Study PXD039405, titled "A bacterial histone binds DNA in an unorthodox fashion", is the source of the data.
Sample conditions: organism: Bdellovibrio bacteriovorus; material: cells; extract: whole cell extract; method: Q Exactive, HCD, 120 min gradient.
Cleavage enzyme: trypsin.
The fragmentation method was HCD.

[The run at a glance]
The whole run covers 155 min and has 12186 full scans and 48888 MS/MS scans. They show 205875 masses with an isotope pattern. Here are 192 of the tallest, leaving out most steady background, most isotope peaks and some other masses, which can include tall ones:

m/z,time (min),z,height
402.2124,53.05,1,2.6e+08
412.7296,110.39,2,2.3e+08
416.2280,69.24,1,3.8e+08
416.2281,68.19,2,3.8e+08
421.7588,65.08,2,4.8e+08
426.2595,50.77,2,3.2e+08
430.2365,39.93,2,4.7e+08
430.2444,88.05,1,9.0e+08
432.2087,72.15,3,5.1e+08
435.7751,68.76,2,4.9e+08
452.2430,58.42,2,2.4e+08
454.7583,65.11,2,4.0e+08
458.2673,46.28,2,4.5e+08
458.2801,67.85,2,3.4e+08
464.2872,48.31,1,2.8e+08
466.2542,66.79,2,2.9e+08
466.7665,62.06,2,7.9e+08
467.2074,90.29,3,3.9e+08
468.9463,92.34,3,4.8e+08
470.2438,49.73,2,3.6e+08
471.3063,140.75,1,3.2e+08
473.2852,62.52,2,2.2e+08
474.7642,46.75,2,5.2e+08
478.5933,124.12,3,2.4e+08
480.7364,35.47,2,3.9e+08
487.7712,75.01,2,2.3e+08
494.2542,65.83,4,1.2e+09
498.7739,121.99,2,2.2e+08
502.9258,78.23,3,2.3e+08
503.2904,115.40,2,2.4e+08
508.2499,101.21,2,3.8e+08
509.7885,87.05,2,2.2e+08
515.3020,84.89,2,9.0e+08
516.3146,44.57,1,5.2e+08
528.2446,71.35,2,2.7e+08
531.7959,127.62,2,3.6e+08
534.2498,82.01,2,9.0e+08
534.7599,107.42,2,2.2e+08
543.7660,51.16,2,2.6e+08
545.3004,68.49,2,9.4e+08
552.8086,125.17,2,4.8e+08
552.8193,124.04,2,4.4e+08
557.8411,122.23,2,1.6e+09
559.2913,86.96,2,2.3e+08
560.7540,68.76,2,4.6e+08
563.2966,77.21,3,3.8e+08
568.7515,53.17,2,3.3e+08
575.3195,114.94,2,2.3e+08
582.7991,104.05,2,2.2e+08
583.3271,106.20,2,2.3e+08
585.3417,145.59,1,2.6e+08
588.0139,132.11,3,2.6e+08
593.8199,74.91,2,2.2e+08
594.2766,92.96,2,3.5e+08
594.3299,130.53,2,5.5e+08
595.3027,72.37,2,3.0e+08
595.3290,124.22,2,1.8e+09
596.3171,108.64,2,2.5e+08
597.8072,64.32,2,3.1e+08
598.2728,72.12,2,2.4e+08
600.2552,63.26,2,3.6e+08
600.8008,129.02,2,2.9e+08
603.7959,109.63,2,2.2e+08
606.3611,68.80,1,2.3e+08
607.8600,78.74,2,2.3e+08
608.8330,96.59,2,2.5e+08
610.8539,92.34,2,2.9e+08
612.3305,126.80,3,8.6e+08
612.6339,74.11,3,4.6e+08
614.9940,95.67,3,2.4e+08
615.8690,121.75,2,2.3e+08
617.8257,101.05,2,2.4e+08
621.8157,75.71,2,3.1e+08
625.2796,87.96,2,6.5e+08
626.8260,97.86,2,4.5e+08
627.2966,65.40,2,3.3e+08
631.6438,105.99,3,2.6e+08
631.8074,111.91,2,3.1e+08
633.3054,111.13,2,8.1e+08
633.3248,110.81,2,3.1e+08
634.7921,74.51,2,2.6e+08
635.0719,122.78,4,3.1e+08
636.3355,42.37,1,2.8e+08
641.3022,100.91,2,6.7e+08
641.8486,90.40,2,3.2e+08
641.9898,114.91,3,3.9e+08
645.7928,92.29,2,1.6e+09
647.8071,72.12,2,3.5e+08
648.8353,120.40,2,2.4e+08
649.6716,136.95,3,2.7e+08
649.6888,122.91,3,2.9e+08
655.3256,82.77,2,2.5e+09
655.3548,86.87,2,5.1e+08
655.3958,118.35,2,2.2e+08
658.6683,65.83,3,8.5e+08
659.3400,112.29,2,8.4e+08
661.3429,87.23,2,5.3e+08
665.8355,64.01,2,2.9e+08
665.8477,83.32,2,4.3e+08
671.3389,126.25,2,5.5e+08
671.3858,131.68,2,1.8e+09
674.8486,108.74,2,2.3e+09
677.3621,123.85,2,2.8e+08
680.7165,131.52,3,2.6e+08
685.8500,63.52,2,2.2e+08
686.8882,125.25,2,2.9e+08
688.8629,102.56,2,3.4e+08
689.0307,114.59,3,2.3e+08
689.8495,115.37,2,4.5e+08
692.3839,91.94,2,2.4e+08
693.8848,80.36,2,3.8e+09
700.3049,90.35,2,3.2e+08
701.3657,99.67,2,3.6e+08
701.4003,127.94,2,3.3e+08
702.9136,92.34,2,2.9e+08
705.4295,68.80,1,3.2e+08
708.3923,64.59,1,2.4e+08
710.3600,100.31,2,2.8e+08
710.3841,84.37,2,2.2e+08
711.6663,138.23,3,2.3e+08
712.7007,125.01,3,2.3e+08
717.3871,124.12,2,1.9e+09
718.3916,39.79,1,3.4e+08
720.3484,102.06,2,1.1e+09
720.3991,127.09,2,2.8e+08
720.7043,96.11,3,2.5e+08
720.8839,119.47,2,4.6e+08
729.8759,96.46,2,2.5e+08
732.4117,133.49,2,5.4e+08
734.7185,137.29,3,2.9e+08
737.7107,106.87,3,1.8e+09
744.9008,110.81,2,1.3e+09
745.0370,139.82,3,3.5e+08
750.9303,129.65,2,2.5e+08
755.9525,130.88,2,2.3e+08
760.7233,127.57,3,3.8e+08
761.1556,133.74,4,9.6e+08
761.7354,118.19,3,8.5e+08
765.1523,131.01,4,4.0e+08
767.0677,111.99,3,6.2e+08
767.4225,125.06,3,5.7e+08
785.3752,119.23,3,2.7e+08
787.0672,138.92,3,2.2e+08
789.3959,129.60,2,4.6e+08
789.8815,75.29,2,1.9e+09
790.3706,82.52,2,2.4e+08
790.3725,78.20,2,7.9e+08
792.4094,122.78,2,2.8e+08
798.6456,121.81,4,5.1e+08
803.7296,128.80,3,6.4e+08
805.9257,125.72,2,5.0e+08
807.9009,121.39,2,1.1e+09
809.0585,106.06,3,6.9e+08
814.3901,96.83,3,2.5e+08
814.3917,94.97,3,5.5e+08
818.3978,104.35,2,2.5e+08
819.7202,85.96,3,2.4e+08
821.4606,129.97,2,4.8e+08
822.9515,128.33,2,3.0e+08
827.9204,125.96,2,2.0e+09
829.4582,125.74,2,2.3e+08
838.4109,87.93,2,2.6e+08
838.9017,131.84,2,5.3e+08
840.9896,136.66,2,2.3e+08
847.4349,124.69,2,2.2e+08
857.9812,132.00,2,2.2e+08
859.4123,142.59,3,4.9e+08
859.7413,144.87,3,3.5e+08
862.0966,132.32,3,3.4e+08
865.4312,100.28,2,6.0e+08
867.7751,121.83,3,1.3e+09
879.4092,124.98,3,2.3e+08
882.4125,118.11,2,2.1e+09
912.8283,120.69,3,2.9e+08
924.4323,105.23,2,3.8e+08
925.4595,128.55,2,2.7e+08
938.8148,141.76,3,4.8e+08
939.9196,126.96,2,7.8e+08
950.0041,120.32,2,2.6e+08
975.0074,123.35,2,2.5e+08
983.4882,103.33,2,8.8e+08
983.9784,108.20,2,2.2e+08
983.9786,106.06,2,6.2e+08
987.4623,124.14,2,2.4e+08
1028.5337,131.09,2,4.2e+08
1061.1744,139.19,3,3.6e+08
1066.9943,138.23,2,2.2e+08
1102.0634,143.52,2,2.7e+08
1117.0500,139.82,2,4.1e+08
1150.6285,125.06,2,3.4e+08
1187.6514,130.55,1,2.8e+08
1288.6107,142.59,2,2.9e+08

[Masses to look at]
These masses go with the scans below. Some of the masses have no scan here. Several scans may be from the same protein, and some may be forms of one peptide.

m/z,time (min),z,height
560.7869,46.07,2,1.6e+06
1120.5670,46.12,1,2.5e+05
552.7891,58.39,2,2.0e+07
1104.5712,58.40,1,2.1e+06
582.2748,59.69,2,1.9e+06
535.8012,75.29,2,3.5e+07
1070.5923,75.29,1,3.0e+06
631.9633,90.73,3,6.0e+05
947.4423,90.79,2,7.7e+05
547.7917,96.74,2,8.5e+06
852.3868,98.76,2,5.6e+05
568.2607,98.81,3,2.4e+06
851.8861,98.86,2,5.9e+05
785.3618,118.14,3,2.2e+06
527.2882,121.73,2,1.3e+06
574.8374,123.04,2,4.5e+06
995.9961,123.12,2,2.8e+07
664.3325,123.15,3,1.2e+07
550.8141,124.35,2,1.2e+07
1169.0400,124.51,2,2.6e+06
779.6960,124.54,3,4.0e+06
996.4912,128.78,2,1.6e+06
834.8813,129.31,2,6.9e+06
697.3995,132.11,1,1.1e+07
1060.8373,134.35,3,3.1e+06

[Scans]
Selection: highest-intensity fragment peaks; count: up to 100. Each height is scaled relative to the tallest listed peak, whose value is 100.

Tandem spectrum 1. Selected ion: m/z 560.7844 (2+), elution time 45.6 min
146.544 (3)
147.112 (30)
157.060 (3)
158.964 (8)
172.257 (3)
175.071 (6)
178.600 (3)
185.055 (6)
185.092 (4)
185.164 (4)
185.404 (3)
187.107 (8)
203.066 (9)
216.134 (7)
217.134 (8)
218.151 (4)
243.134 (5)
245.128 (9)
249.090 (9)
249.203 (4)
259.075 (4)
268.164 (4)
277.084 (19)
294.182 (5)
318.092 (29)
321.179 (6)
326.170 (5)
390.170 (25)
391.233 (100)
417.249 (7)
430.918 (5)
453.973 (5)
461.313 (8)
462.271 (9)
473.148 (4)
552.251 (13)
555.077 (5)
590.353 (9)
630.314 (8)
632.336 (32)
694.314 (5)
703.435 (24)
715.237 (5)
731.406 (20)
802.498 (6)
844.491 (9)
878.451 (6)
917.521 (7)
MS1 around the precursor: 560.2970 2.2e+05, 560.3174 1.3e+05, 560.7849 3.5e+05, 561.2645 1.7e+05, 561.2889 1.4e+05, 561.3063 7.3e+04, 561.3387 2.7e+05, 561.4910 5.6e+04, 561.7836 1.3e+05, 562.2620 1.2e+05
Top hit: M[Oxidation]ELVSQAAQK
Conf.: 0.98
From: Uncharacterized protein (Bd2456, Q6MKE2)
Assigned peaks: 632.336 (y6+) | 147.112 (y1+) | 390.170 (b3+) | 731.406 (y7+) | 277.084 (b2+) | 844.491 (y8+) | 249.090 (a2+) | 417.249 (y4+) | 326.170 (b3-CH4SO+) | 259.075 (b2-H2O+)

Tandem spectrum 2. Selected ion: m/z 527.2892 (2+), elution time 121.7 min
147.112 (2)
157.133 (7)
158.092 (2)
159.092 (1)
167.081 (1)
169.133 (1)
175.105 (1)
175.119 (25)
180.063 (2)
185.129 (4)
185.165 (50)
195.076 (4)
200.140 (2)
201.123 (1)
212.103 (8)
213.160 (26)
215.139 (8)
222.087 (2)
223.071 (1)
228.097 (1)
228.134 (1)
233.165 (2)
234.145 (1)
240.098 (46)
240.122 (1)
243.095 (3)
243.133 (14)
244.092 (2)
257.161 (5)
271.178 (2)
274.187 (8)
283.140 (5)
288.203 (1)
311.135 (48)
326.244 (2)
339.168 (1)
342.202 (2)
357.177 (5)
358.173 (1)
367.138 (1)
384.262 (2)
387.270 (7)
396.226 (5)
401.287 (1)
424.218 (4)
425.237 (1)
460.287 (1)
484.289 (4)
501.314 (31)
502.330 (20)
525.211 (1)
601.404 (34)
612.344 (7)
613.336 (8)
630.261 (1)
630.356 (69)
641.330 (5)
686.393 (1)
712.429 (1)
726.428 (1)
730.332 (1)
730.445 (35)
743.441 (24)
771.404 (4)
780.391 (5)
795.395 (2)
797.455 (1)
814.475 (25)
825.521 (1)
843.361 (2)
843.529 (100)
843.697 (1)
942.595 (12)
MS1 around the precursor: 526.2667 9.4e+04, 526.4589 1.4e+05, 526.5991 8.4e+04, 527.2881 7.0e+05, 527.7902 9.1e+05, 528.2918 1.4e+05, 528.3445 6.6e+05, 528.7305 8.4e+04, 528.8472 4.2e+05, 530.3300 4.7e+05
Top hit: [Gln->pyro-Glu]-QQALENLVR
Conf.: 0.99
From: Uncharacterized protein (Bd2456, Q6MKE2)
Assigned peaks: 630.356 (y5+) | 185.165 (int. LV-CO) | 311.135 (b3+) | 240.098 (b2+) | 501.314 (y4+) | 213.160 (int. LV) | 175.119 (y1+) | 814.475 (y7+) | 743.441 (y6+) | 243.133 (int. LE) | 215.139 (int. LE-CO) | 274.187 (y2+) | 212.103 (a2+) | 612.344 (y5-H2O+) | 387.270 (y3+) | 157.133 (int. AL-CO) | 357.177 (int. LEN) | 257.161 (y2-NH3+) | 396.226 (a4+) | 283.140 (a3+) | 780.391 (b7+) | 424.218 (b4+) | 484.289 (y4-NH3+) | 185.129 (int. AL) | 158.092 (y1-NH3+) | 244.092 (int. EN) | 200.140 (int. NL-CO) | 222.087 (b2-H2O+) | 228.134 (int. NL) | 797.455 (y7-NH3+) | 339.168 (int. LEN-H2O) | 223.071 (b2-NH3+)

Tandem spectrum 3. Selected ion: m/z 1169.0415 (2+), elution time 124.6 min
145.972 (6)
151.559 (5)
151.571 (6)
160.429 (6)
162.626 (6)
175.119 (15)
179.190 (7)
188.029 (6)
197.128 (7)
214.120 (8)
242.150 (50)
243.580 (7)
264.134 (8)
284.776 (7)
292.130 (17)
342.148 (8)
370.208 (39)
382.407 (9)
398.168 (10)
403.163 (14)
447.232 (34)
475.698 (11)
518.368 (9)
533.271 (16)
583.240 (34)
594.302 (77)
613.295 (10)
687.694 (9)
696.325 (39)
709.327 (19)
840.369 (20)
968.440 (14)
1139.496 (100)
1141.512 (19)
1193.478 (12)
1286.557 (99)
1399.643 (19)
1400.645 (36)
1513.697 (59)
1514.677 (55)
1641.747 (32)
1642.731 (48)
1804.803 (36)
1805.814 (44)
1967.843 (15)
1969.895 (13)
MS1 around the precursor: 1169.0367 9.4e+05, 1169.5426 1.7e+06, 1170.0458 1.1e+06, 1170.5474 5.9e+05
Top hit: IQQYYQNLFGNQMDFGSQR
Conf.: 0.99
From: Uncharacterized protein (Bd2456, Q6MKE2)
Assigned peaks: 1139.496 (y10+) | 1286.557 (y11+) | 594.302 (y5+) | 1513.697 (y13+) | 242.150 (b2+) | 1805.814 (y15+ isotope) | 370.208 (b3+) | 1804.803 (y15+) | 447.232 (y4+) | 1641.747 (y14+) | 840.369 (y7+) | 709.327 (y6+) | 1399.643 (y12+) | 292.130 (int. QY) | 533.271 (b4+) | 175.119 (y1+) | 264.134 (int. QY-CO)

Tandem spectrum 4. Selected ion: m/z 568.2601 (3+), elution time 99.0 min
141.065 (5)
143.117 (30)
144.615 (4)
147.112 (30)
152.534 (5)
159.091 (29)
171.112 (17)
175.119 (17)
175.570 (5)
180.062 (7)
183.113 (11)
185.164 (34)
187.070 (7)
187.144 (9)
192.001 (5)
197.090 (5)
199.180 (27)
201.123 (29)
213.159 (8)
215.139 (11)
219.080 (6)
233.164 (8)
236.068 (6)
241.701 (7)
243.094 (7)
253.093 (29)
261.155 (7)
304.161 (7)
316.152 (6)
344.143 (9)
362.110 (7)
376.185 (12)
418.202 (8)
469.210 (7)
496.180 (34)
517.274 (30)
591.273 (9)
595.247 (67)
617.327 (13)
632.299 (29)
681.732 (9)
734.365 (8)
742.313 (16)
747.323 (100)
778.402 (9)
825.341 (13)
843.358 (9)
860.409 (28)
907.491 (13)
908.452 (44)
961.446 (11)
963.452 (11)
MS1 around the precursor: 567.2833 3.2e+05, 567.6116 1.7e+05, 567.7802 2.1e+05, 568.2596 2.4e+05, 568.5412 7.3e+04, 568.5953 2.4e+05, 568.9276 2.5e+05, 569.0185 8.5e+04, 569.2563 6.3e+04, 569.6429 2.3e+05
Top hit: DHGADVFTLDDVNER
Conf.: 0.99
From: Formimidoylglutamase (hutG, Q6MM35)
Assigned peaks: 747.323 (y6+) | 595.247 (b6+) | 496.180 (b5+) | 517.274 (y4+) | 632.299 (y5+) | 253.093 (b2+) | 860.409 (y7+) | 175.119 (y1+) | 742.313 (b7+) | 825.341 (b8-H2O+) | 961.446 (y8+) | 215.139 (int. TL) | 843.358 (b8+) | 187.144 (int. TL-CO) | 344.143 (int. LDD) | 418.202 (y3+) | 187.070 (int. AD) | 304.161 (y2+)

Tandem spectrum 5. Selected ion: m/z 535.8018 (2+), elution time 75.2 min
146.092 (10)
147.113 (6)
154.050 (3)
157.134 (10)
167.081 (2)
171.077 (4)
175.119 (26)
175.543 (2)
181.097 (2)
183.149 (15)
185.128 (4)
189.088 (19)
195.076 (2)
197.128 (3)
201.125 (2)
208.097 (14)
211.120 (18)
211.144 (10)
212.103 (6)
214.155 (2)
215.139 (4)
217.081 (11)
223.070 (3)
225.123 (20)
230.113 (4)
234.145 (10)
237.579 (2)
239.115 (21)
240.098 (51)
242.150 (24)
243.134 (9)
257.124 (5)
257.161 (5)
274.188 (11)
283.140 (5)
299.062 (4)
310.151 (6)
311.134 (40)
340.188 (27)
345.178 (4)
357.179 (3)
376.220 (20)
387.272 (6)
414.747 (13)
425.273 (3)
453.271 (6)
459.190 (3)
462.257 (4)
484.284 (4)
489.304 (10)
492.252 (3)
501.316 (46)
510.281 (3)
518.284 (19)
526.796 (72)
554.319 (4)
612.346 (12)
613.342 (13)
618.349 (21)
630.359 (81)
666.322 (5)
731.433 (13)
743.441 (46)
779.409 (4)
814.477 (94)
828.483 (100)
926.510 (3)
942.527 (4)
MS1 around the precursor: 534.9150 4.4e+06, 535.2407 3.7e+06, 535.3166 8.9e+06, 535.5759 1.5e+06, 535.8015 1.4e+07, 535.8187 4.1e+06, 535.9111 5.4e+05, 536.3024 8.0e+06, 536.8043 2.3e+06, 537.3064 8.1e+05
Compared with scan 2, this peptide measures about 17.03 Da heavier. The peaks in common include that scan's y1+, y2+, y3+, y4+, y5+, y6+ and y7+. Moved by the same mass: that scan's b2+ to 257.124.
Top hit: QQALENLVR
Conf.: 0.99
From: Uncharacterized protein (Bd2456, Q6MKE2)
Assigned peaks: 814.477 (y7+) | 630.359 (y5+) | 526.796 (p-H2O++) | 240.098 (b2-NH3+) | 743.441 (y6+) | 501.316 (y4+) | 311.134 (b3-NH3+) | 175.119 (y1+) | 239.115 (b2-H2O+) | 225.123 (int. LE-H2O) | 612.346 (y5-H2O+) | 274.188 (y2+) | 157.134 (int. AL-CO) | 243.134 (int. LE) | 387.272 (y3+) | 310.151 (b3-H2O+) | 257.124 (b2+) | 257.161 (y2-NH3+) | 666.322 (b6-H2O+) | 779.409 (b7-H2O+) | 215.139 (int. LE-CO) | 942.527 (y8+) | 185.128 (int. AL) | 484.284 (y4-NH3+) | 357.179 (int. LEN)

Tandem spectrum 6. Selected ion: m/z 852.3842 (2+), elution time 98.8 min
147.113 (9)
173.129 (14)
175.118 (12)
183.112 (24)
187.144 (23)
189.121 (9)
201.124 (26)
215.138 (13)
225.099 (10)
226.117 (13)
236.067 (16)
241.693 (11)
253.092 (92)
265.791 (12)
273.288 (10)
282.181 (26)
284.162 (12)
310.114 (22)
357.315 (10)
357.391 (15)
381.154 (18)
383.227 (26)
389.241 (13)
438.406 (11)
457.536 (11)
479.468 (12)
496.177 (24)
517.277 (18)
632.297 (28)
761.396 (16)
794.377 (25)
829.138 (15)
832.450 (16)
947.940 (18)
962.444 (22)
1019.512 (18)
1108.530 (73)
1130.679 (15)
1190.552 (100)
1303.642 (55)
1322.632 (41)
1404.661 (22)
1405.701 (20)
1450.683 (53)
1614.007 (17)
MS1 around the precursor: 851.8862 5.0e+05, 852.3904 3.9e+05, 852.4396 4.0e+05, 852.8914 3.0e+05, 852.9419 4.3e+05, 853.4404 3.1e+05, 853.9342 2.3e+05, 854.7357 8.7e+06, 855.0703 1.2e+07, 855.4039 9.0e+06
Top hit: DHGADVFTLDDVNER isolated at M+1
Conf.: 0.90
From: Formimidoylglutamase (hutG, Q6MM35)
Assigned peaks: 1190.552 (y10-NH3+) | 253.092 (b2+) | 1108.530 (y9+) | 1450.683 (y13+) | 1322.632 (y11+) | 632.297 (y5+) | 794.377 (y14++) | 496.177 (b5+) | 187.144 (int. TL-CO) | 310.114 (b3+) | 381.154 (b4+) | 517.277 (y4+) | 215.138 (int. TL) | 175.118 (y1+) | 225.099 (a2+)

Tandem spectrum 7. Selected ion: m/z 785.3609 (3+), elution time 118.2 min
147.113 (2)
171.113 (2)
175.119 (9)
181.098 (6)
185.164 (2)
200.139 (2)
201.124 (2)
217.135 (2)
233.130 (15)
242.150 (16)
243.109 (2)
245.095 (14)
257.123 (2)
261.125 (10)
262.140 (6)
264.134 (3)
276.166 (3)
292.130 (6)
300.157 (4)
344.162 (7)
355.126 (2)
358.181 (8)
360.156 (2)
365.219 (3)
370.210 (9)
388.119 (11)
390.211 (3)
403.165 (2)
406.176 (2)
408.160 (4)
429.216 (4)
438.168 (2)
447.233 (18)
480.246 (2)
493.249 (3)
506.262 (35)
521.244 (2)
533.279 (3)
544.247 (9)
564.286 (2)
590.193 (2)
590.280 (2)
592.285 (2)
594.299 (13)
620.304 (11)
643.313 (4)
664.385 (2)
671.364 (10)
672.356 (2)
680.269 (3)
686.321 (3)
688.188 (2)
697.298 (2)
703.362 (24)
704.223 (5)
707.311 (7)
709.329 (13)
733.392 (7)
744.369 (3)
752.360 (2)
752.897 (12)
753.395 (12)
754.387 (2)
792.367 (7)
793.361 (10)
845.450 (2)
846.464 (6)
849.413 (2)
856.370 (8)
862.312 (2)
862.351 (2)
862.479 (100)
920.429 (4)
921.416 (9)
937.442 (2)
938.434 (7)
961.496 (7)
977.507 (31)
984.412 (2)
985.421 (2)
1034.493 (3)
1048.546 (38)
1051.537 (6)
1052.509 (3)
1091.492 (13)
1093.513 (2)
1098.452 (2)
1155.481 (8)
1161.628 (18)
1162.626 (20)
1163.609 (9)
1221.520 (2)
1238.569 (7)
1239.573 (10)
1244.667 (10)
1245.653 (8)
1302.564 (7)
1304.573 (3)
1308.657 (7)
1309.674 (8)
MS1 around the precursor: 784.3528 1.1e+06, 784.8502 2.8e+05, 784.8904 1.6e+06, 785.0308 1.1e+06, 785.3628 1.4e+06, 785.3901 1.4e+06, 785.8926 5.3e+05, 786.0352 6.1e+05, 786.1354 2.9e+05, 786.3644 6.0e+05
Top hit: IQQYYQNLFGNQM[Oxidation]DFGSQR isolated at M+1
Conf.: 0.99
From: Uncharacterized protein (Bd2456, Q6MKE2)
Assigned peaks: 447.233 (y4+) | 242.150 (b2+) | 1091.492 (y10-CH4SO+) | 594.299 (y5+) | 709.329 (y6+) | 1239.573 (b10-NH3+ isotope) | 921.416 (b7-NH3+) | 175.119 (y1+) | 370.210 (b3+) | 1155.481 (y10+) | 856.370 (y7+) | 792.367 (y7-CH4SO+) | 938.434 (b7+) | 1238.569 (b10-NH3+) | 1302.564 (y11+) | 1051.537 (b8+) | 429.216 (y4-H2O+) | 920.429 (b7-H2O+) | 390.211 (y3+) | 533.279 (b4+) | 1034.493 (b8-NH3+) | 1098.452 (y9+) | 985.421 (y8+ isotope) | 984.412 (y8+)

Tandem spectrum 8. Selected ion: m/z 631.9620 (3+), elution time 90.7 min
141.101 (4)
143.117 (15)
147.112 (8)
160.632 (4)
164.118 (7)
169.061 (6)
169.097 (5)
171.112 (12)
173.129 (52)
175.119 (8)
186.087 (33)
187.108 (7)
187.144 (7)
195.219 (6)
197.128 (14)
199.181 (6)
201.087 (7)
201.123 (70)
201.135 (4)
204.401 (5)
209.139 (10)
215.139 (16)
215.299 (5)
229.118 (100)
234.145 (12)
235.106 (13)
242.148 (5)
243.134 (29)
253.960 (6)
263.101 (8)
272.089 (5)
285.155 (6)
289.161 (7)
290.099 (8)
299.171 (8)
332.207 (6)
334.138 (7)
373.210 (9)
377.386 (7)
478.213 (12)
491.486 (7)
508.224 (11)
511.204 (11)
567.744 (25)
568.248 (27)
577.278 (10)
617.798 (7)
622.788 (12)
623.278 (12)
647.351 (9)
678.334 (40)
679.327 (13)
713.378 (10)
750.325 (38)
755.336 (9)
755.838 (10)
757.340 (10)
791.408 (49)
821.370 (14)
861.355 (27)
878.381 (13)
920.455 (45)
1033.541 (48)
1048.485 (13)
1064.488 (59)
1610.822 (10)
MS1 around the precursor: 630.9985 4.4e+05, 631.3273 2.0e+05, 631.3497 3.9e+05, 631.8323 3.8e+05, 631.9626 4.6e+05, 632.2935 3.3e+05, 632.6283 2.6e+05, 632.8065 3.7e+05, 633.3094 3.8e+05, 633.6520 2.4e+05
Top hit: GQVDFAEVGIQNQC[Carbamidomethyl]NSK
Conf.: 0.99
From: Formimidoylglutamase (hutG, Q6MM35)
Assigned peaks: 750.325 (y6+) | 186.087 (b2+) | 861.355 (y7-NH3+) | 1048.485 (y9+) | 878.381 (y7+) | 234.145 (y2+) | 508.224 (y4+) | 147.112 (y1+) | 285.155 (b3+) | 169.061 (b2-NH3+)

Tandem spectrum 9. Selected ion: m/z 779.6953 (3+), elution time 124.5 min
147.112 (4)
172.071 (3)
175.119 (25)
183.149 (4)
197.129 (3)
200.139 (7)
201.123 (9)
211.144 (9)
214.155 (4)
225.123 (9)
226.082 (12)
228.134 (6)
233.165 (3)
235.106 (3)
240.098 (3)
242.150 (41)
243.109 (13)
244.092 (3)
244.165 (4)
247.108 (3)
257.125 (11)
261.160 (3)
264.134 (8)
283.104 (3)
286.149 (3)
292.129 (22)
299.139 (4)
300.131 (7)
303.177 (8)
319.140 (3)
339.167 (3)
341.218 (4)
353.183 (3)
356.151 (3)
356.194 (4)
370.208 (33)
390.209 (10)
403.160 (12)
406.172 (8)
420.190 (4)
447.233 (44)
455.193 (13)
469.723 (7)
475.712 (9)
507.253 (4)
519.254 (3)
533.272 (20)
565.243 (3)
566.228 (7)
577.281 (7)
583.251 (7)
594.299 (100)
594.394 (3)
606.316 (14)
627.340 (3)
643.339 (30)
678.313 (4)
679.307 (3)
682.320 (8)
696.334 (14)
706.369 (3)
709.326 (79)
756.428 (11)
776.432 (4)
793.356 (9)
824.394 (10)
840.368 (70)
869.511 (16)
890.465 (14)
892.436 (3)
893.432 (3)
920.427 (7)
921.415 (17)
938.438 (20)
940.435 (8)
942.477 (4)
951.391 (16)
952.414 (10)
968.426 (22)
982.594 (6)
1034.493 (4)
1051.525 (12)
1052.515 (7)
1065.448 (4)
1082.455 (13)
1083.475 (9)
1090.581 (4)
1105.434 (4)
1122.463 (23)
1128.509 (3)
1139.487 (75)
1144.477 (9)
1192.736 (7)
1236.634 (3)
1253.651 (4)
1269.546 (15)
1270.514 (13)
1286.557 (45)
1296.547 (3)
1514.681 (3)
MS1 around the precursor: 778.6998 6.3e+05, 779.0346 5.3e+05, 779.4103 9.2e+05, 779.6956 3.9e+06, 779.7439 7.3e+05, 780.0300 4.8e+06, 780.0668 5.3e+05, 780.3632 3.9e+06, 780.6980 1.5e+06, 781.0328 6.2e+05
The same neutral mass as scan 3, at another charge and at about the same time. The peaks in common include scan 3's b4+, y1+, y4+, y5+, y6+, y7+, y10+ and y11+.
Top hit: IQQYYQNLFGNQMDFGSQR
Conf.: 0.99
From: Uncharacterized protein (Bd2456, Q6MKE2)
Assigned peaks: 594.299 (y5+) | 709.326 (y6+) | 1139.487 (y10+) | 840.368 (y7+) | 1286.557 (y11+) | 447.233 (y4+) | 242.150 (b2+) | 370.208 (b3+) | 175.119 (y1+) | 1122.463 (y10-NH3+) | 292.129 (int. QY) | 968.426 (y8+) | 533.272 (b4+) | 938.438 (b7+) | 921.415 (b7-NH3+) | 951.391 (y8-NH3+) | 696.334 (b5+) | 243.109 (int. QN) | 455.193 (int. QYY) | 1051.525 (b8+) | 257.125 (int. QQ) | 824.394 (b6+) | 390.209 (y3+) | 475.712 (y8-H2O++) | 225.123 (b2-NH3+) | 406.172 (int. YQN) | 303.177 (y2+) | 264.134 (int. QY-CO) | 920.427 (b7-H2O+) | 583.251 (int. QQYY) | 200.139 (int. NL-CO) | 300.131 (int. GNQ) | 228.134 (int. NL) | 1034.493 (b8-NH3+) | 214.155 (a2+) | 356.194 (int. QNL) | 1065.448 (y9-NH3+) | 420.190 (int. QQY) | 172.071 (int. GN) | 519.254 (int. YQNL) | 261.160 (int. LF) | 679.307 (b5-NH3+) | 233.165 (int. LF-CO) | 353.183 (b3-NH3+) | 286.149 (y2-NH3+) | 319.140 (int. FGN)

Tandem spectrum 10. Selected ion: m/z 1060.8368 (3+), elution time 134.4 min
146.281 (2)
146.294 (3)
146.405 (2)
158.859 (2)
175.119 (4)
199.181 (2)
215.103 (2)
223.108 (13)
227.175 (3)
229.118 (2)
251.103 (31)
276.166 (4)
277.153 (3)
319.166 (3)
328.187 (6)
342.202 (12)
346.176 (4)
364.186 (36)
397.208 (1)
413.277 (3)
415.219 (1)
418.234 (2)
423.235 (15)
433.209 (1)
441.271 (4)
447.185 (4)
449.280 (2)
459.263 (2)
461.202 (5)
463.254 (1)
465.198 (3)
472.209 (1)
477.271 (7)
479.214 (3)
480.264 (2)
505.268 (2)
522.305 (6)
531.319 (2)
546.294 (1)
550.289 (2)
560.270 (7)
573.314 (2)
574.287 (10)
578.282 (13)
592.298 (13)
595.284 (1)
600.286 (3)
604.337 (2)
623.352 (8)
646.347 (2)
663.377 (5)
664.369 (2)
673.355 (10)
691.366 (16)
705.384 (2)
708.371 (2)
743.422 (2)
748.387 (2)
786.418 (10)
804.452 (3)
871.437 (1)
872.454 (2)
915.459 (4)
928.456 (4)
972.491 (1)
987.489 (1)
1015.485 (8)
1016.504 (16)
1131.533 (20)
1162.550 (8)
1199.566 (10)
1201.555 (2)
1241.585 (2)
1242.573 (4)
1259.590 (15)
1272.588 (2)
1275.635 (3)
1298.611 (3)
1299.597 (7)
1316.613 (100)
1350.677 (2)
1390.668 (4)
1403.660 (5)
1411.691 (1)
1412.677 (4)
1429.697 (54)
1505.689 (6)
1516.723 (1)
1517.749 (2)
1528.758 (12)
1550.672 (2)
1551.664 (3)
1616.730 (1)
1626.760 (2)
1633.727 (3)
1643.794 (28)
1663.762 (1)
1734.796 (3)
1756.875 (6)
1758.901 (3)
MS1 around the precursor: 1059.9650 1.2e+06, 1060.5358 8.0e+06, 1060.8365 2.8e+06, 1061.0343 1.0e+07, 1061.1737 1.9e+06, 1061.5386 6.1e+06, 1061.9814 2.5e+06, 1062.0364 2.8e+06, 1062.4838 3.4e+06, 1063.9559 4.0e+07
Top hit: GDLNTLSDHTYDFAILGFPDDEGIGLNGGR isolated at M+1
Conf.: 0.80
From: Formimidoylglutamase (hutG, Q6MM35), if the peptide is right
Assigned peaks: 1199.566 (y12+) | 1403.660 (y14+) | 1390.668 (y26++) | 175.119 (y1+) | 915.459 (y18-H2O++) | 1551.664 (b14+ isotope) | 600.286 (y12++) | 1550.672 (b14+) | 573.314 (y6+) | 872.454 (y9+) | 743.422 (y8+) | 1516.723 (y15+) | 987.489 (y10+) | 1663.762 (b15+)

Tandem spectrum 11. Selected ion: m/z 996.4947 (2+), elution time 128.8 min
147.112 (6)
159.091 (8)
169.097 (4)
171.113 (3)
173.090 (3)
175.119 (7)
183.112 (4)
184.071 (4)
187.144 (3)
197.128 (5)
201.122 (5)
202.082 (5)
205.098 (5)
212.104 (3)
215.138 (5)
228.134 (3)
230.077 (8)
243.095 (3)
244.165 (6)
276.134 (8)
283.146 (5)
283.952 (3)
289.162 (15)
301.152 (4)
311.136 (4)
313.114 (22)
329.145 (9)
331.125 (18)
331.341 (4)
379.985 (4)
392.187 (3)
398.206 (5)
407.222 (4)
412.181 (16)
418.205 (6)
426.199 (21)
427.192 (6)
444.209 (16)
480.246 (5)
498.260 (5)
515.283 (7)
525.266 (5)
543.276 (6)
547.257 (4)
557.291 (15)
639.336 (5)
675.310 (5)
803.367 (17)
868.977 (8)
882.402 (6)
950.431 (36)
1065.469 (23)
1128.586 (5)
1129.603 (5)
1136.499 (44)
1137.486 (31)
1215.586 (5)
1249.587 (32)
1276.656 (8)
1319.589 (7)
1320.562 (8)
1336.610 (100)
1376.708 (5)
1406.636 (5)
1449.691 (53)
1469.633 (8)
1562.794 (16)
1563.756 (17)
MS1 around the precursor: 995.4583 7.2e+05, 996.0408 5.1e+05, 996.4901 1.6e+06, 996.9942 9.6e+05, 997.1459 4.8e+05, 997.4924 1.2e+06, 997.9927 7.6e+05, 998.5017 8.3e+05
Top hit: VN[Deamidated]NTLISLADFQQEENR
Conf.: 0.70
Other contenders: VNN[Deamidated]TLISLADFQQEENR (0.20)
From: Uncharacterized protein (Bd2456, Q6MKE2)
Assigned peaks (top candidate): 1336.610 (y11+) | 1449.691 (y12+) | 1136.499 (y9+) | 950.431 (y7+) | 1249.587 (y10+) | 1065.469 (y8+) | 313.114 (int. N[Deamidated]NT-H2O) | 331.125 (int. N[Deamidated]NT) | 803.367 (y6+) | 444.209 (int. N[Deamidated]NTL) | 1562.794 (y13+) | 412.181 (b4-H2O+) | 289.162 (y2+) | 329.145 (b3+) | 276.134 (int. FQ) | 230.077 (int. N[Deamidated]N) | 515.283 (a5+) | 1319.589 (y11-NH3+) | 175.119 (y1+) | 543.276 (b5+) | 418.205 (y3+) | 197.128 (int. TL-H2O) | 215.138 (int. TL) | 525.266 (b5-H2O+) | 675.310 (y5+) | 202.082 (int. N[Deamidated]N-CO) | 201.122 (int. IS) | 639.336 (b6-NH3+) | 547.257 (y4+) | 311.136 (b3-H2O+) | 301.152 (a3+) | 183.112 (int. IS-H2O) | 187.144 (int. TL-CO)

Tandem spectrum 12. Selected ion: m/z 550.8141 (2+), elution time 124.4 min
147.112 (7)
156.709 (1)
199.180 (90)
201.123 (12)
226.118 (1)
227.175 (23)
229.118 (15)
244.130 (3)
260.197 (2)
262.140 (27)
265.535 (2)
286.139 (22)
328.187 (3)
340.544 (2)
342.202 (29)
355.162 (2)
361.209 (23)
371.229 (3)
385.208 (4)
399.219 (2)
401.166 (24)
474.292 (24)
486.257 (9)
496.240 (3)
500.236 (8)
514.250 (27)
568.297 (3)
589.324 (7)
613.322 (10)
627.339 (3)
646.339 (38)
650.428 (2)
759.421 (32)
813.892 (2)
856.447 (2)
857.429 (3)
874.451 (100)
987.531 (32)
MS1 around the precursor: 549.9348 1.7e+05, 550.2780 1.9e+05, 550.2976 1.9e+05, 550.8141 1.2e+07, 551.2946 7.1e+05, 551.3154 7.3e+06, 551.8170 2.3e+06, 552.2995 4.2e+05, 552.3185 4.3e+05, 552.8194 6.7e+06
Top hit: ILDLGDLVDK
Conf.: 0.70
Other contenders: ILDIGDLVDK (0.25)
The I/L forms fit the peaks equally well.
From: Formimidoylglutamase (hutG, Q6MM35)
Assigned peaks (top candidate): 874.451 (y8+) | 199.180 (a2+) | 646.339 (y6+) | 759.421 (y7+) | 987.531 (y9+) | 342.202 (b3+) | 262.140 (y2+) | 401.166 (int. DLGD) | 474.292 (y4+) | 227.175 (b2+) | 361.209 (y3+) | 286.139 (int. DLG) | 229.118 (int. LD) | 201.123 (int. LD-CO) | 147.112 (y1+) | 589.324 (y5+) | 385.208 (int. GDLV) | 627.339 (b6+) | 857.429 (y8-NH3+) | 328.187 (int. DLV) | 244.130 (y2-H2O+) | 856.447 (y8-H2O+)

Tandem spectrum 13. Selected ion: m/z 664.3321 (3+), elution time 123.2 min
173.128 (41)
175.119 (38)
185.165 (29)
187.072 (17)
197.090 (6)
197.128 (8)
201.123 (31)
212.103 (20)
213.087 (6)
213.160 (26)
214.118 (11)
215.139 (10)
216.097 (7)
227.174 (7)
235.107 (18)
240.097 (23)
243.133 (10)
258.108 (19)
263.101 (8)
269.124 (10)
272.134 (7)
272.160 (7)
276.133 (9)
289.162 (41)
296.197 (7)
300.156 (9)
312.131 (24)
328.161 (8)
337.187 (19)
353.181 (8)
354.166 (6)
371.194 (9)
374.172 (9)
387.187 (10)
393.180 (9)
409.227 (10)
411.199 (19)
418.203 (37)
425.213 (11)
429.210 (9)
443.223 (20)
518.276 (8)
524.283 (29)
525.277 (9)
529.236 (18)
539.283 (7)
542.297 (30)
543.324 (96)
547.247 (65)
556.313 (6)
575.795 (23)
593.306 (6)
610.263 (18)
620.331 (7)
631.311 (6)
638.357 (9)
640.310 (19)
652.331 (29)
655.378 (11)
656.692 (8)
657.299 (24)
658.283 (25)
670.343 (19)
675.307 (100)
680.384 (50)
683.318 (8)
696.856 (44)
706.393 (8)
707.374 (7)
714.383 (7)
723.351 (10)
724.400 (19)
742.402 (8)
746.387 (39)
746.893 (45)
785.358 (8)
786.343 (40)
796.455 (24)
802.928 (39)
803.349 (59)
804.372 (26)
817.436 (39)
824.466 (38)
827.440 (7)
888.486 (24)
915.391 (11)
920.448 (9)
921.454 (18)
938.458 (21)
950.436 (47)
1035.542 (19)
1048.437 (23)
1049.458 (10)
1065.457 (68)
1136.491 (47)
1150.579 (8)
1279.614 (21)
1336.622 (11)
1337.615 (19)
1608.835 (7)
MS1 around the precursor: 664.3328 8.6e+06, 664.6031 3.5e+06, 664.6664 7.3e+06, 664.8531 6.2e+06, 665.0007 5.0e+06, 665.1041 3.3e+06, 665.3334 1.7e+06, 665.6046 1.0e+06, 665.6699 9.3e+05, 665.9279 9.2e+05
Top hit: VNNTLISLADFQQEENR
Conf.: 0.99
From: Uncharacterized protein (Bd2456, Q6MKE2)
Assigned peaks: 675.307 (y5+) | 1065.457 (y8+) | 547.247 (y4+) | 950.436 (y7+) | 1136.491 (y9+) | 289.162 (y2+) | 786.343 (y6-NH3+) | 175.119 (y1+) | 418.203 (y3+) | 542.297 (b5+) | 524.283 (b5-H2O+) | 658.283 (y5-NH3+) | 657.299 (y5-H2O+) | 1048.437 (y8-NH3+) | 443.223 (int. NNTL) | 724.400 (b7-H2O+) | 411.199 (b4-H2O+) | 529.236 (y4-H2O+) | 655.378 (b6+) | 214.118 (b2+) | 1336.622 (y11+) | 387.187 (int. SLAD) | 429.210 (b4+) | 300.156 (int. LAD) | 393.180 (y6-H2O++) | 638.357 (b6-NH3+) | 742.402 (b7+) | 785.358 (y6-H2O+) | 328.161 (b3+) | 272.134 (y2-NH3+) | 272.160 (int. SLA) | 631.311 (y16+++) | 197.090 (b2-NH3+)
Probably mixed in: QEILGEPNGILVIEDFAHHPTAVR/4 at m/z 664.60, with 258.108 (b2+) | 371.194 (b3+) | 543.324 (y5+) | 670.343 (b6+) | 680.384 (y6+) | 888.486 (y8+) | 938.458 (b9+) | 1035.542 (y9+) | 1150.579 (y10+) | 1279.614 (y11+)

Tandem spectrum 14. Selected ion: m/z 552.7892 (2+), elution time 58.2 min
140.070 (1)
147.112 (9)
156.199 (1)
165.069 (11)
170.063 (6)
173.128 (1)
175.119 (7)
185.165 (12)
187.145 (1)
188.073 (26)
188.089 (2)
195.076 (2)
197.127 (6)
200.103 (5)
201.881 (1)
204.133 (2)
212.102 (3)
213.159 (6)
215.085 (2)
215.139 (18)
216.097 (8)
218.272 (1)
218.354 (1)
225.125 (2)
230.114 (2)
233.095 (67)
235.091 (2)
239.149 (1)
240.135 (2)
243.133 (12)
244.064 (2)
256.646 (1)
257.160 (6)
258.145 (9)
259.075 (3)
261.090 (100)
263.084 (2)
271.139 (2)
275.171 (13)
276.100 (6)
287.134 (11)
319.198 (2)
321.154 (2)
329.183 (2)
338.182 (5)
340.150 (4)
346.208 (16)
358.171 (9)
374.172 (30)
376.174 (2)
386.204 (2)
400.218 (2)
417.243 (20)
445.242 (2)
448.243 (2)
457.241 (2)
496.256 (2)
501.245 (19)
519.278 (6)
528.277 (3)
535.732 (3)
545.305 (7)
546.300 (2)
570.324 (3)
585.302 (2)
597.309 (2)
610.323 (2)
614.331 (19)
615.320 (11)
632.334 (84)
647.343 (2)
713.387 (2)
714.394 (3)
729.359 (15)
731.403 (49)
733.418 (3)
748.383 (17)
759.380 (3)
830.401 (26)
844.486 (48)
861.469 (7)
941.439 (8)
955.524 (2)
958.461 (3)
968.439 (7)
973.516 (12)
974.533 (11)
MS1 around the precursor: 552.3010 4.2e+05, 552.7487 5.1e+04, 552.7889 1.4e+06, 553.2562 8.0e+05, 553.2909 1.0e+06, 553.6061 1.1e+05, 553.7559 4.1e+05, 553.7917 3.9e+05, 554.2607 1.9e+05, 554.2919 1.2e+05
Against scan 1, this peptide measures about 15.99 Da lighter. Shared peaks include scan 1's y1+, y4+, y6+, y7+ and y8+. Shifted by that mass: scan 1's b2+ to 261.090, b3+ to 374.172.
Top hit: MELVSQAAQK
Conf.: 0.99
From: Uncharacterized protein (Bd2456, Q6MKE2)
Assigned peaks: 261.090 (b2+) | 632.334 (y6+) | 233.095 (a2+) | 731.403 (y7+) | 844.486 (y8+) | 374.172 (b3+) | 830.401 (b8+) | 417.243 (y4+) | 614.331 (y6-H2O+) | 215.139 (int. EL-CO) | 346.208 (y3+) | 275.171 (y2+) | 185.165 (int. LV-CO) | 973.516 (y9+) | 243.133 (int. EL) | 287.134 (int. SQA) | 147.112 (y1+) | 258.145 (y2-NH3+) | 358.171 (int. SQAA) | 941.439 (b9-NH3+) | 216.097 (int. SQ) | 545.305 (y5+) | 213.159 (int. LV) | 257.160 (y2-H2O+) | 200.103 (int. QA) | 958.461 (b9+) | 528.277 (y5-NH3+) | 400.218 (y4-NH3+) | 955.524 (y9-H2O+) | 386.204 (int. VSQA) | 329.183 (y3-NH3+) | 713.387 (y7-H2O+) | 271.139 (int. QAA) | 225.125 (int. EL-H2O)

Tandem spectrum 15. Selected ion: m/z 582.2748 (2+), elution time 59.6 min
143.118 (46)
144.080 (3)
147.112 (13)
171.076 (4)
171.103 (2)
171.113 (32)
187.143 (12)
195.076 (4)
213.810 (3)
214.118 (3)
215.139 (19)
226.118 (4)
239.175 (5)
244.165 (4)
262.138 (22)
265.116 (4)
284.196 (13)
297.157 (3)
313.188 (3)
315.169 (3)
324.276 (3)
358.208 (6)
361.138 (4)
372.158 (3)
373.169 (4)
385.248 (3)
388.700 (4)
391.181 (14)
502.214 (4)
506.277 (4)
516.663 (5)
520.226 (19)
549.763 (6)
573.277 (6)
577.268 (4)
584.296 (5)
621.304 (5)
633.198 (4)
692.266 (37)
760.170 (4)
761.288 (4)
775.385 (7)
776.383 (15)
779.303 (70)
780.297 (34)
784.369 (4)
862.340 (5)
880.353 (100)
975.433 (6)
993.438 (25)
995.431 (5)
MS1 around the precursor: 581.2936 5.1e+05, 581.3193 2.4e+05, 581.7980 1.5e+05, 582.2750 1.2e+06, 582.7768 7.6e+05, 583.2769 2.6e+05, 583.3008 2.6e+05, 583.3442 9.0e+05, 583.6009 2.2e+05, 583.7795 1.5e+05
Top hit: GLLTSGDEEDK
Conf.: 0.99
From: Uncharacterized protein (Bd3143, Q6MIL2)
Assigned peaks: 880.353 (y8+) | 779.303 (y7+) | 143.118 (a2+) | 692.266 (y6+) | 171.113 (b2+) | 993.438 (y9+) | 262.138 (y2+) | 520.226 (y4+) | 215.139 (int. LT) | 391.181 (y3+) | 147.112 (y1+) | 284.196 (b3+) | 187.143 (int. LT-CO) | 975.433 (y9-H2O+) | 573.277 (p-H2O++) | 862.340 (y8-H2O+) | 361.138 (int. TSGD) | 761.288 (y7-H2O+) | 373.169 (y3-H2O+) | 502.214 (y4-H2O+) | 385.248 (b4+)

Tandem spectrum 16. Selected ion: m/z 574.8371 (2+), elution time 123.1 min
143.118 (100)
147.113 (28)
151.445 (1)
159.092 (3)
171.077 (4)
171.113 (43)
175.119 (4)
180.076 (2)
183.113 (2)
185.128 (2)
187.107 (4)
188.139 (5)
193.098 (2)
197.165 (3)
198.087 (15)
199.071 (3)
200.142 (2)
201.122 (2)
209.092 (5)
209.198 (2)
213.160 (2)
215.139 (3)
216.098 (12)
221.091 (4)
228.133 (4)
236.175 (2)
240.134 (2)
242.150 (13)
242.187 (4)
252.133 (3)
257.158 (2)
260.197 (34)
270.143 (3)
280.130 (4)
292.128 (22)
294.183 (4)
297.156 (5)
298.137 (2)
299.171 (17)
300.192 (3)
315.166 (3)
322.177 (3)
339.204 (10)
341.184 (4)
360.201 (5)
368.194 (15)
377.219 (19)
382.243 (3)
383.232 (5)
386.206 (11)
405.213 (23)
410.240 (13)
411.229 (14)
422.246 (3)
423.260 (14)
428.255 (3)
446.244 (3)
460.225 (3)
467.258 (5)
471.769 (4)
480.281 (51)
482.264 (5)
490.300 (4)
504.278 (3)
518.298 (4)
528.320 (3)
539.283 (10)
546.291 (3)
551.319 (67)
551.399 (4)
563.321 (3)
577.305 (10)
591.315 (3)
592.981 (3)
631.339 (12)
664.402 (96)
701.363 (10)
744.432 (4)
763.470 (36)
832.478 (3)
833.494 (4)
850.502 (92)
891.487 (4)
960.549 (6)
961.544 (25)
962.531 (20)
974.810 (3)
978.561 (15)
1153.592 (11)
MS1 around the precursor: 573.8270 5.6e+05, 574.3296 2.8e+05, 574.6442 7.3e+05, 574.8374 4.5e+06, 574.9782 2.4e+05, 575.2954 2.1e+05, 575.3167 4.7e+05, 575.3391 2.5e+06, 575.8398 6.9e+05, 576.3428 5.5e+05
Top hit: GLQSVLAGYLK
Conf.: 0.99
From: Formimidoylglutamase (hutG, Q6MM35)
Assigned peaks: 143.118 (a2+) | 664.402 (y6+) | 850.502 (y8+) | 551.319 (y5+) | 480.281 (y4+) | 171.113 (b2+) | 763.470 (y7+) | 260.197 (y2+) | 147.113 (y1+) | 405.213 (int. LAGY) | 292.128 (int. AGY) | 299.171 (b3+) | 198.087 (int. QS-H2O) | 978.561 (y9+) | 368.194 (b4-H2O+) | 423.260 (y3+) | 242.150 (int. LQ) | 216.098 (int. QS) | 386.206 (b4+) | 960.549 (y9-H2O+) | 297.156 (int. QSV-H2O) | 467.258 (b5-H2O+) | 242.187 (y2-H2O+) | 221.091 (int. GY) | 187.107 (int. SV) | 300.192 (int. SVL) | 382.243 (y7++) | 315.166 (int. QSV) | 185.128 (int. LA) | 213.160 (int. VL) | 193.098 (int. GY-CO)

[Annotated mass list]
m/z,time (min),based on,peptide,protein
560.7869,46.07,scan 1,M[Oxidation]ELVSQAAQK,Uncharacterized protein (Q6MKE2)
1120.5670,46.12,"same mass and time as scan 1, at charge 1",M[Oxidation]ELVSQAAQK,Uncharacterized protein (Q6MKE2)
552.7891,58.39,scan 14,MELVSQAAQK,Uncharacterized protein (Q6MKE2)
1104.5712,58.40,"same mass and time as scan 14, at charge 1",MELVSQAAQK,Uncharacterized protein (Q6MKE2)
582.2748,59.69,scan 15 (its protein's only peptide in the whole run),GLLTSGDEEDK,Uncharacterized protein (Q6MIL2) (rests on one peptide)
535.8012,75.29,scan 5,QQALENLVR,Uncharacterized protein (Q6MKE2)
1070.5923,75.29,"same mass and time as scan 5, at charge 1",QQALENLVR,Uncharacterized protein (Q6MKE2)
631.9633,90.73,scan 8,GQVDFAEVGIQNQC[Carbamidomethyl]NSK,hutG
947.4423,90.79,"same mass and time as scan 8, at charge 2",GQVDFAEVGIQNQC[Carbamidomethyl]NSK,hutG
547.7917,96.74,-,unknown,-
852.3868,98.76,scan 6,DHGADVFTLDDVNER isolated at M+1,hutG
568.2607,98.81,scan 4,DHGADVFTLDDVNER,hutG
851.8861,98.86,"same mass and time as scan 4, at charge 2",DHGADVFTLDDVNER,hutG
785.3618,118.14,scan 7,IQQYYQNLFGNQM[Oxidation]DFGSQR isolated at M+1,Uncharacterized protein (Q6MKE2)
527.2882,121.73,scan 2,[Gln->pyro-Glu]-QQALENLVR,Uncharacterized protein (Q6MKE2)
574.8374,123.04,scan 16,GLQSVLAGYLK,hutG
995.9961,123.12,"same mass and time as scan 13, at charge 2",VNNTLISLADFQQEENR,Uncharacterized protein (Q6MKE2)
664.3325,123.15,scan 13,VNNTLISLADFQQEENR,Uncharacterized protein (Q6MKE2)
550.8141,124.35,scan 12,ILDLGDLVDK (I or L uncertain),hutG
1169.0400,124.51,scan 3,IQQYYQNLFGNQMDFGSQR,Uncharacterized protein (Q6MKE2)
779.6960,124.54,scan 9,IQQYYQNLFGNQMDFGSQR,Uncharacterized protein (Q6MKE2)
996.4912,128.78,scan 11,VN[Deamidated]NTLISLADFQQEENR (uncertain),Uncharacterized protein (Q6MKE2)
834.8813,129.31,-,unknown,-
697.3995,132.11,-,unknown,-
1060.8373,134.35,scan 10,GDLNTLSDHTYDFAILGFPDDEGIGLNGGR isolated at M+1 (uncertain),"hutG, if the peptide is right"

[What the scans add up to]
- Scans 1, 2, 3, 5, 7, 9, 11, 13 and 14: 4 peptides of Uncharacterized protein (Bd2456, Q6MKE2). These scans cover residues 50-85 and 90-108 of its 345 residues.
- Scans 4, 6, 8, 12 and 16: 4 peptides of Formimidoylglutamase (hutG, Q6MM35). These scans cover residues 91-100, 183-199 and 207-232 of its 319 residues. Scan 10 may belong here too.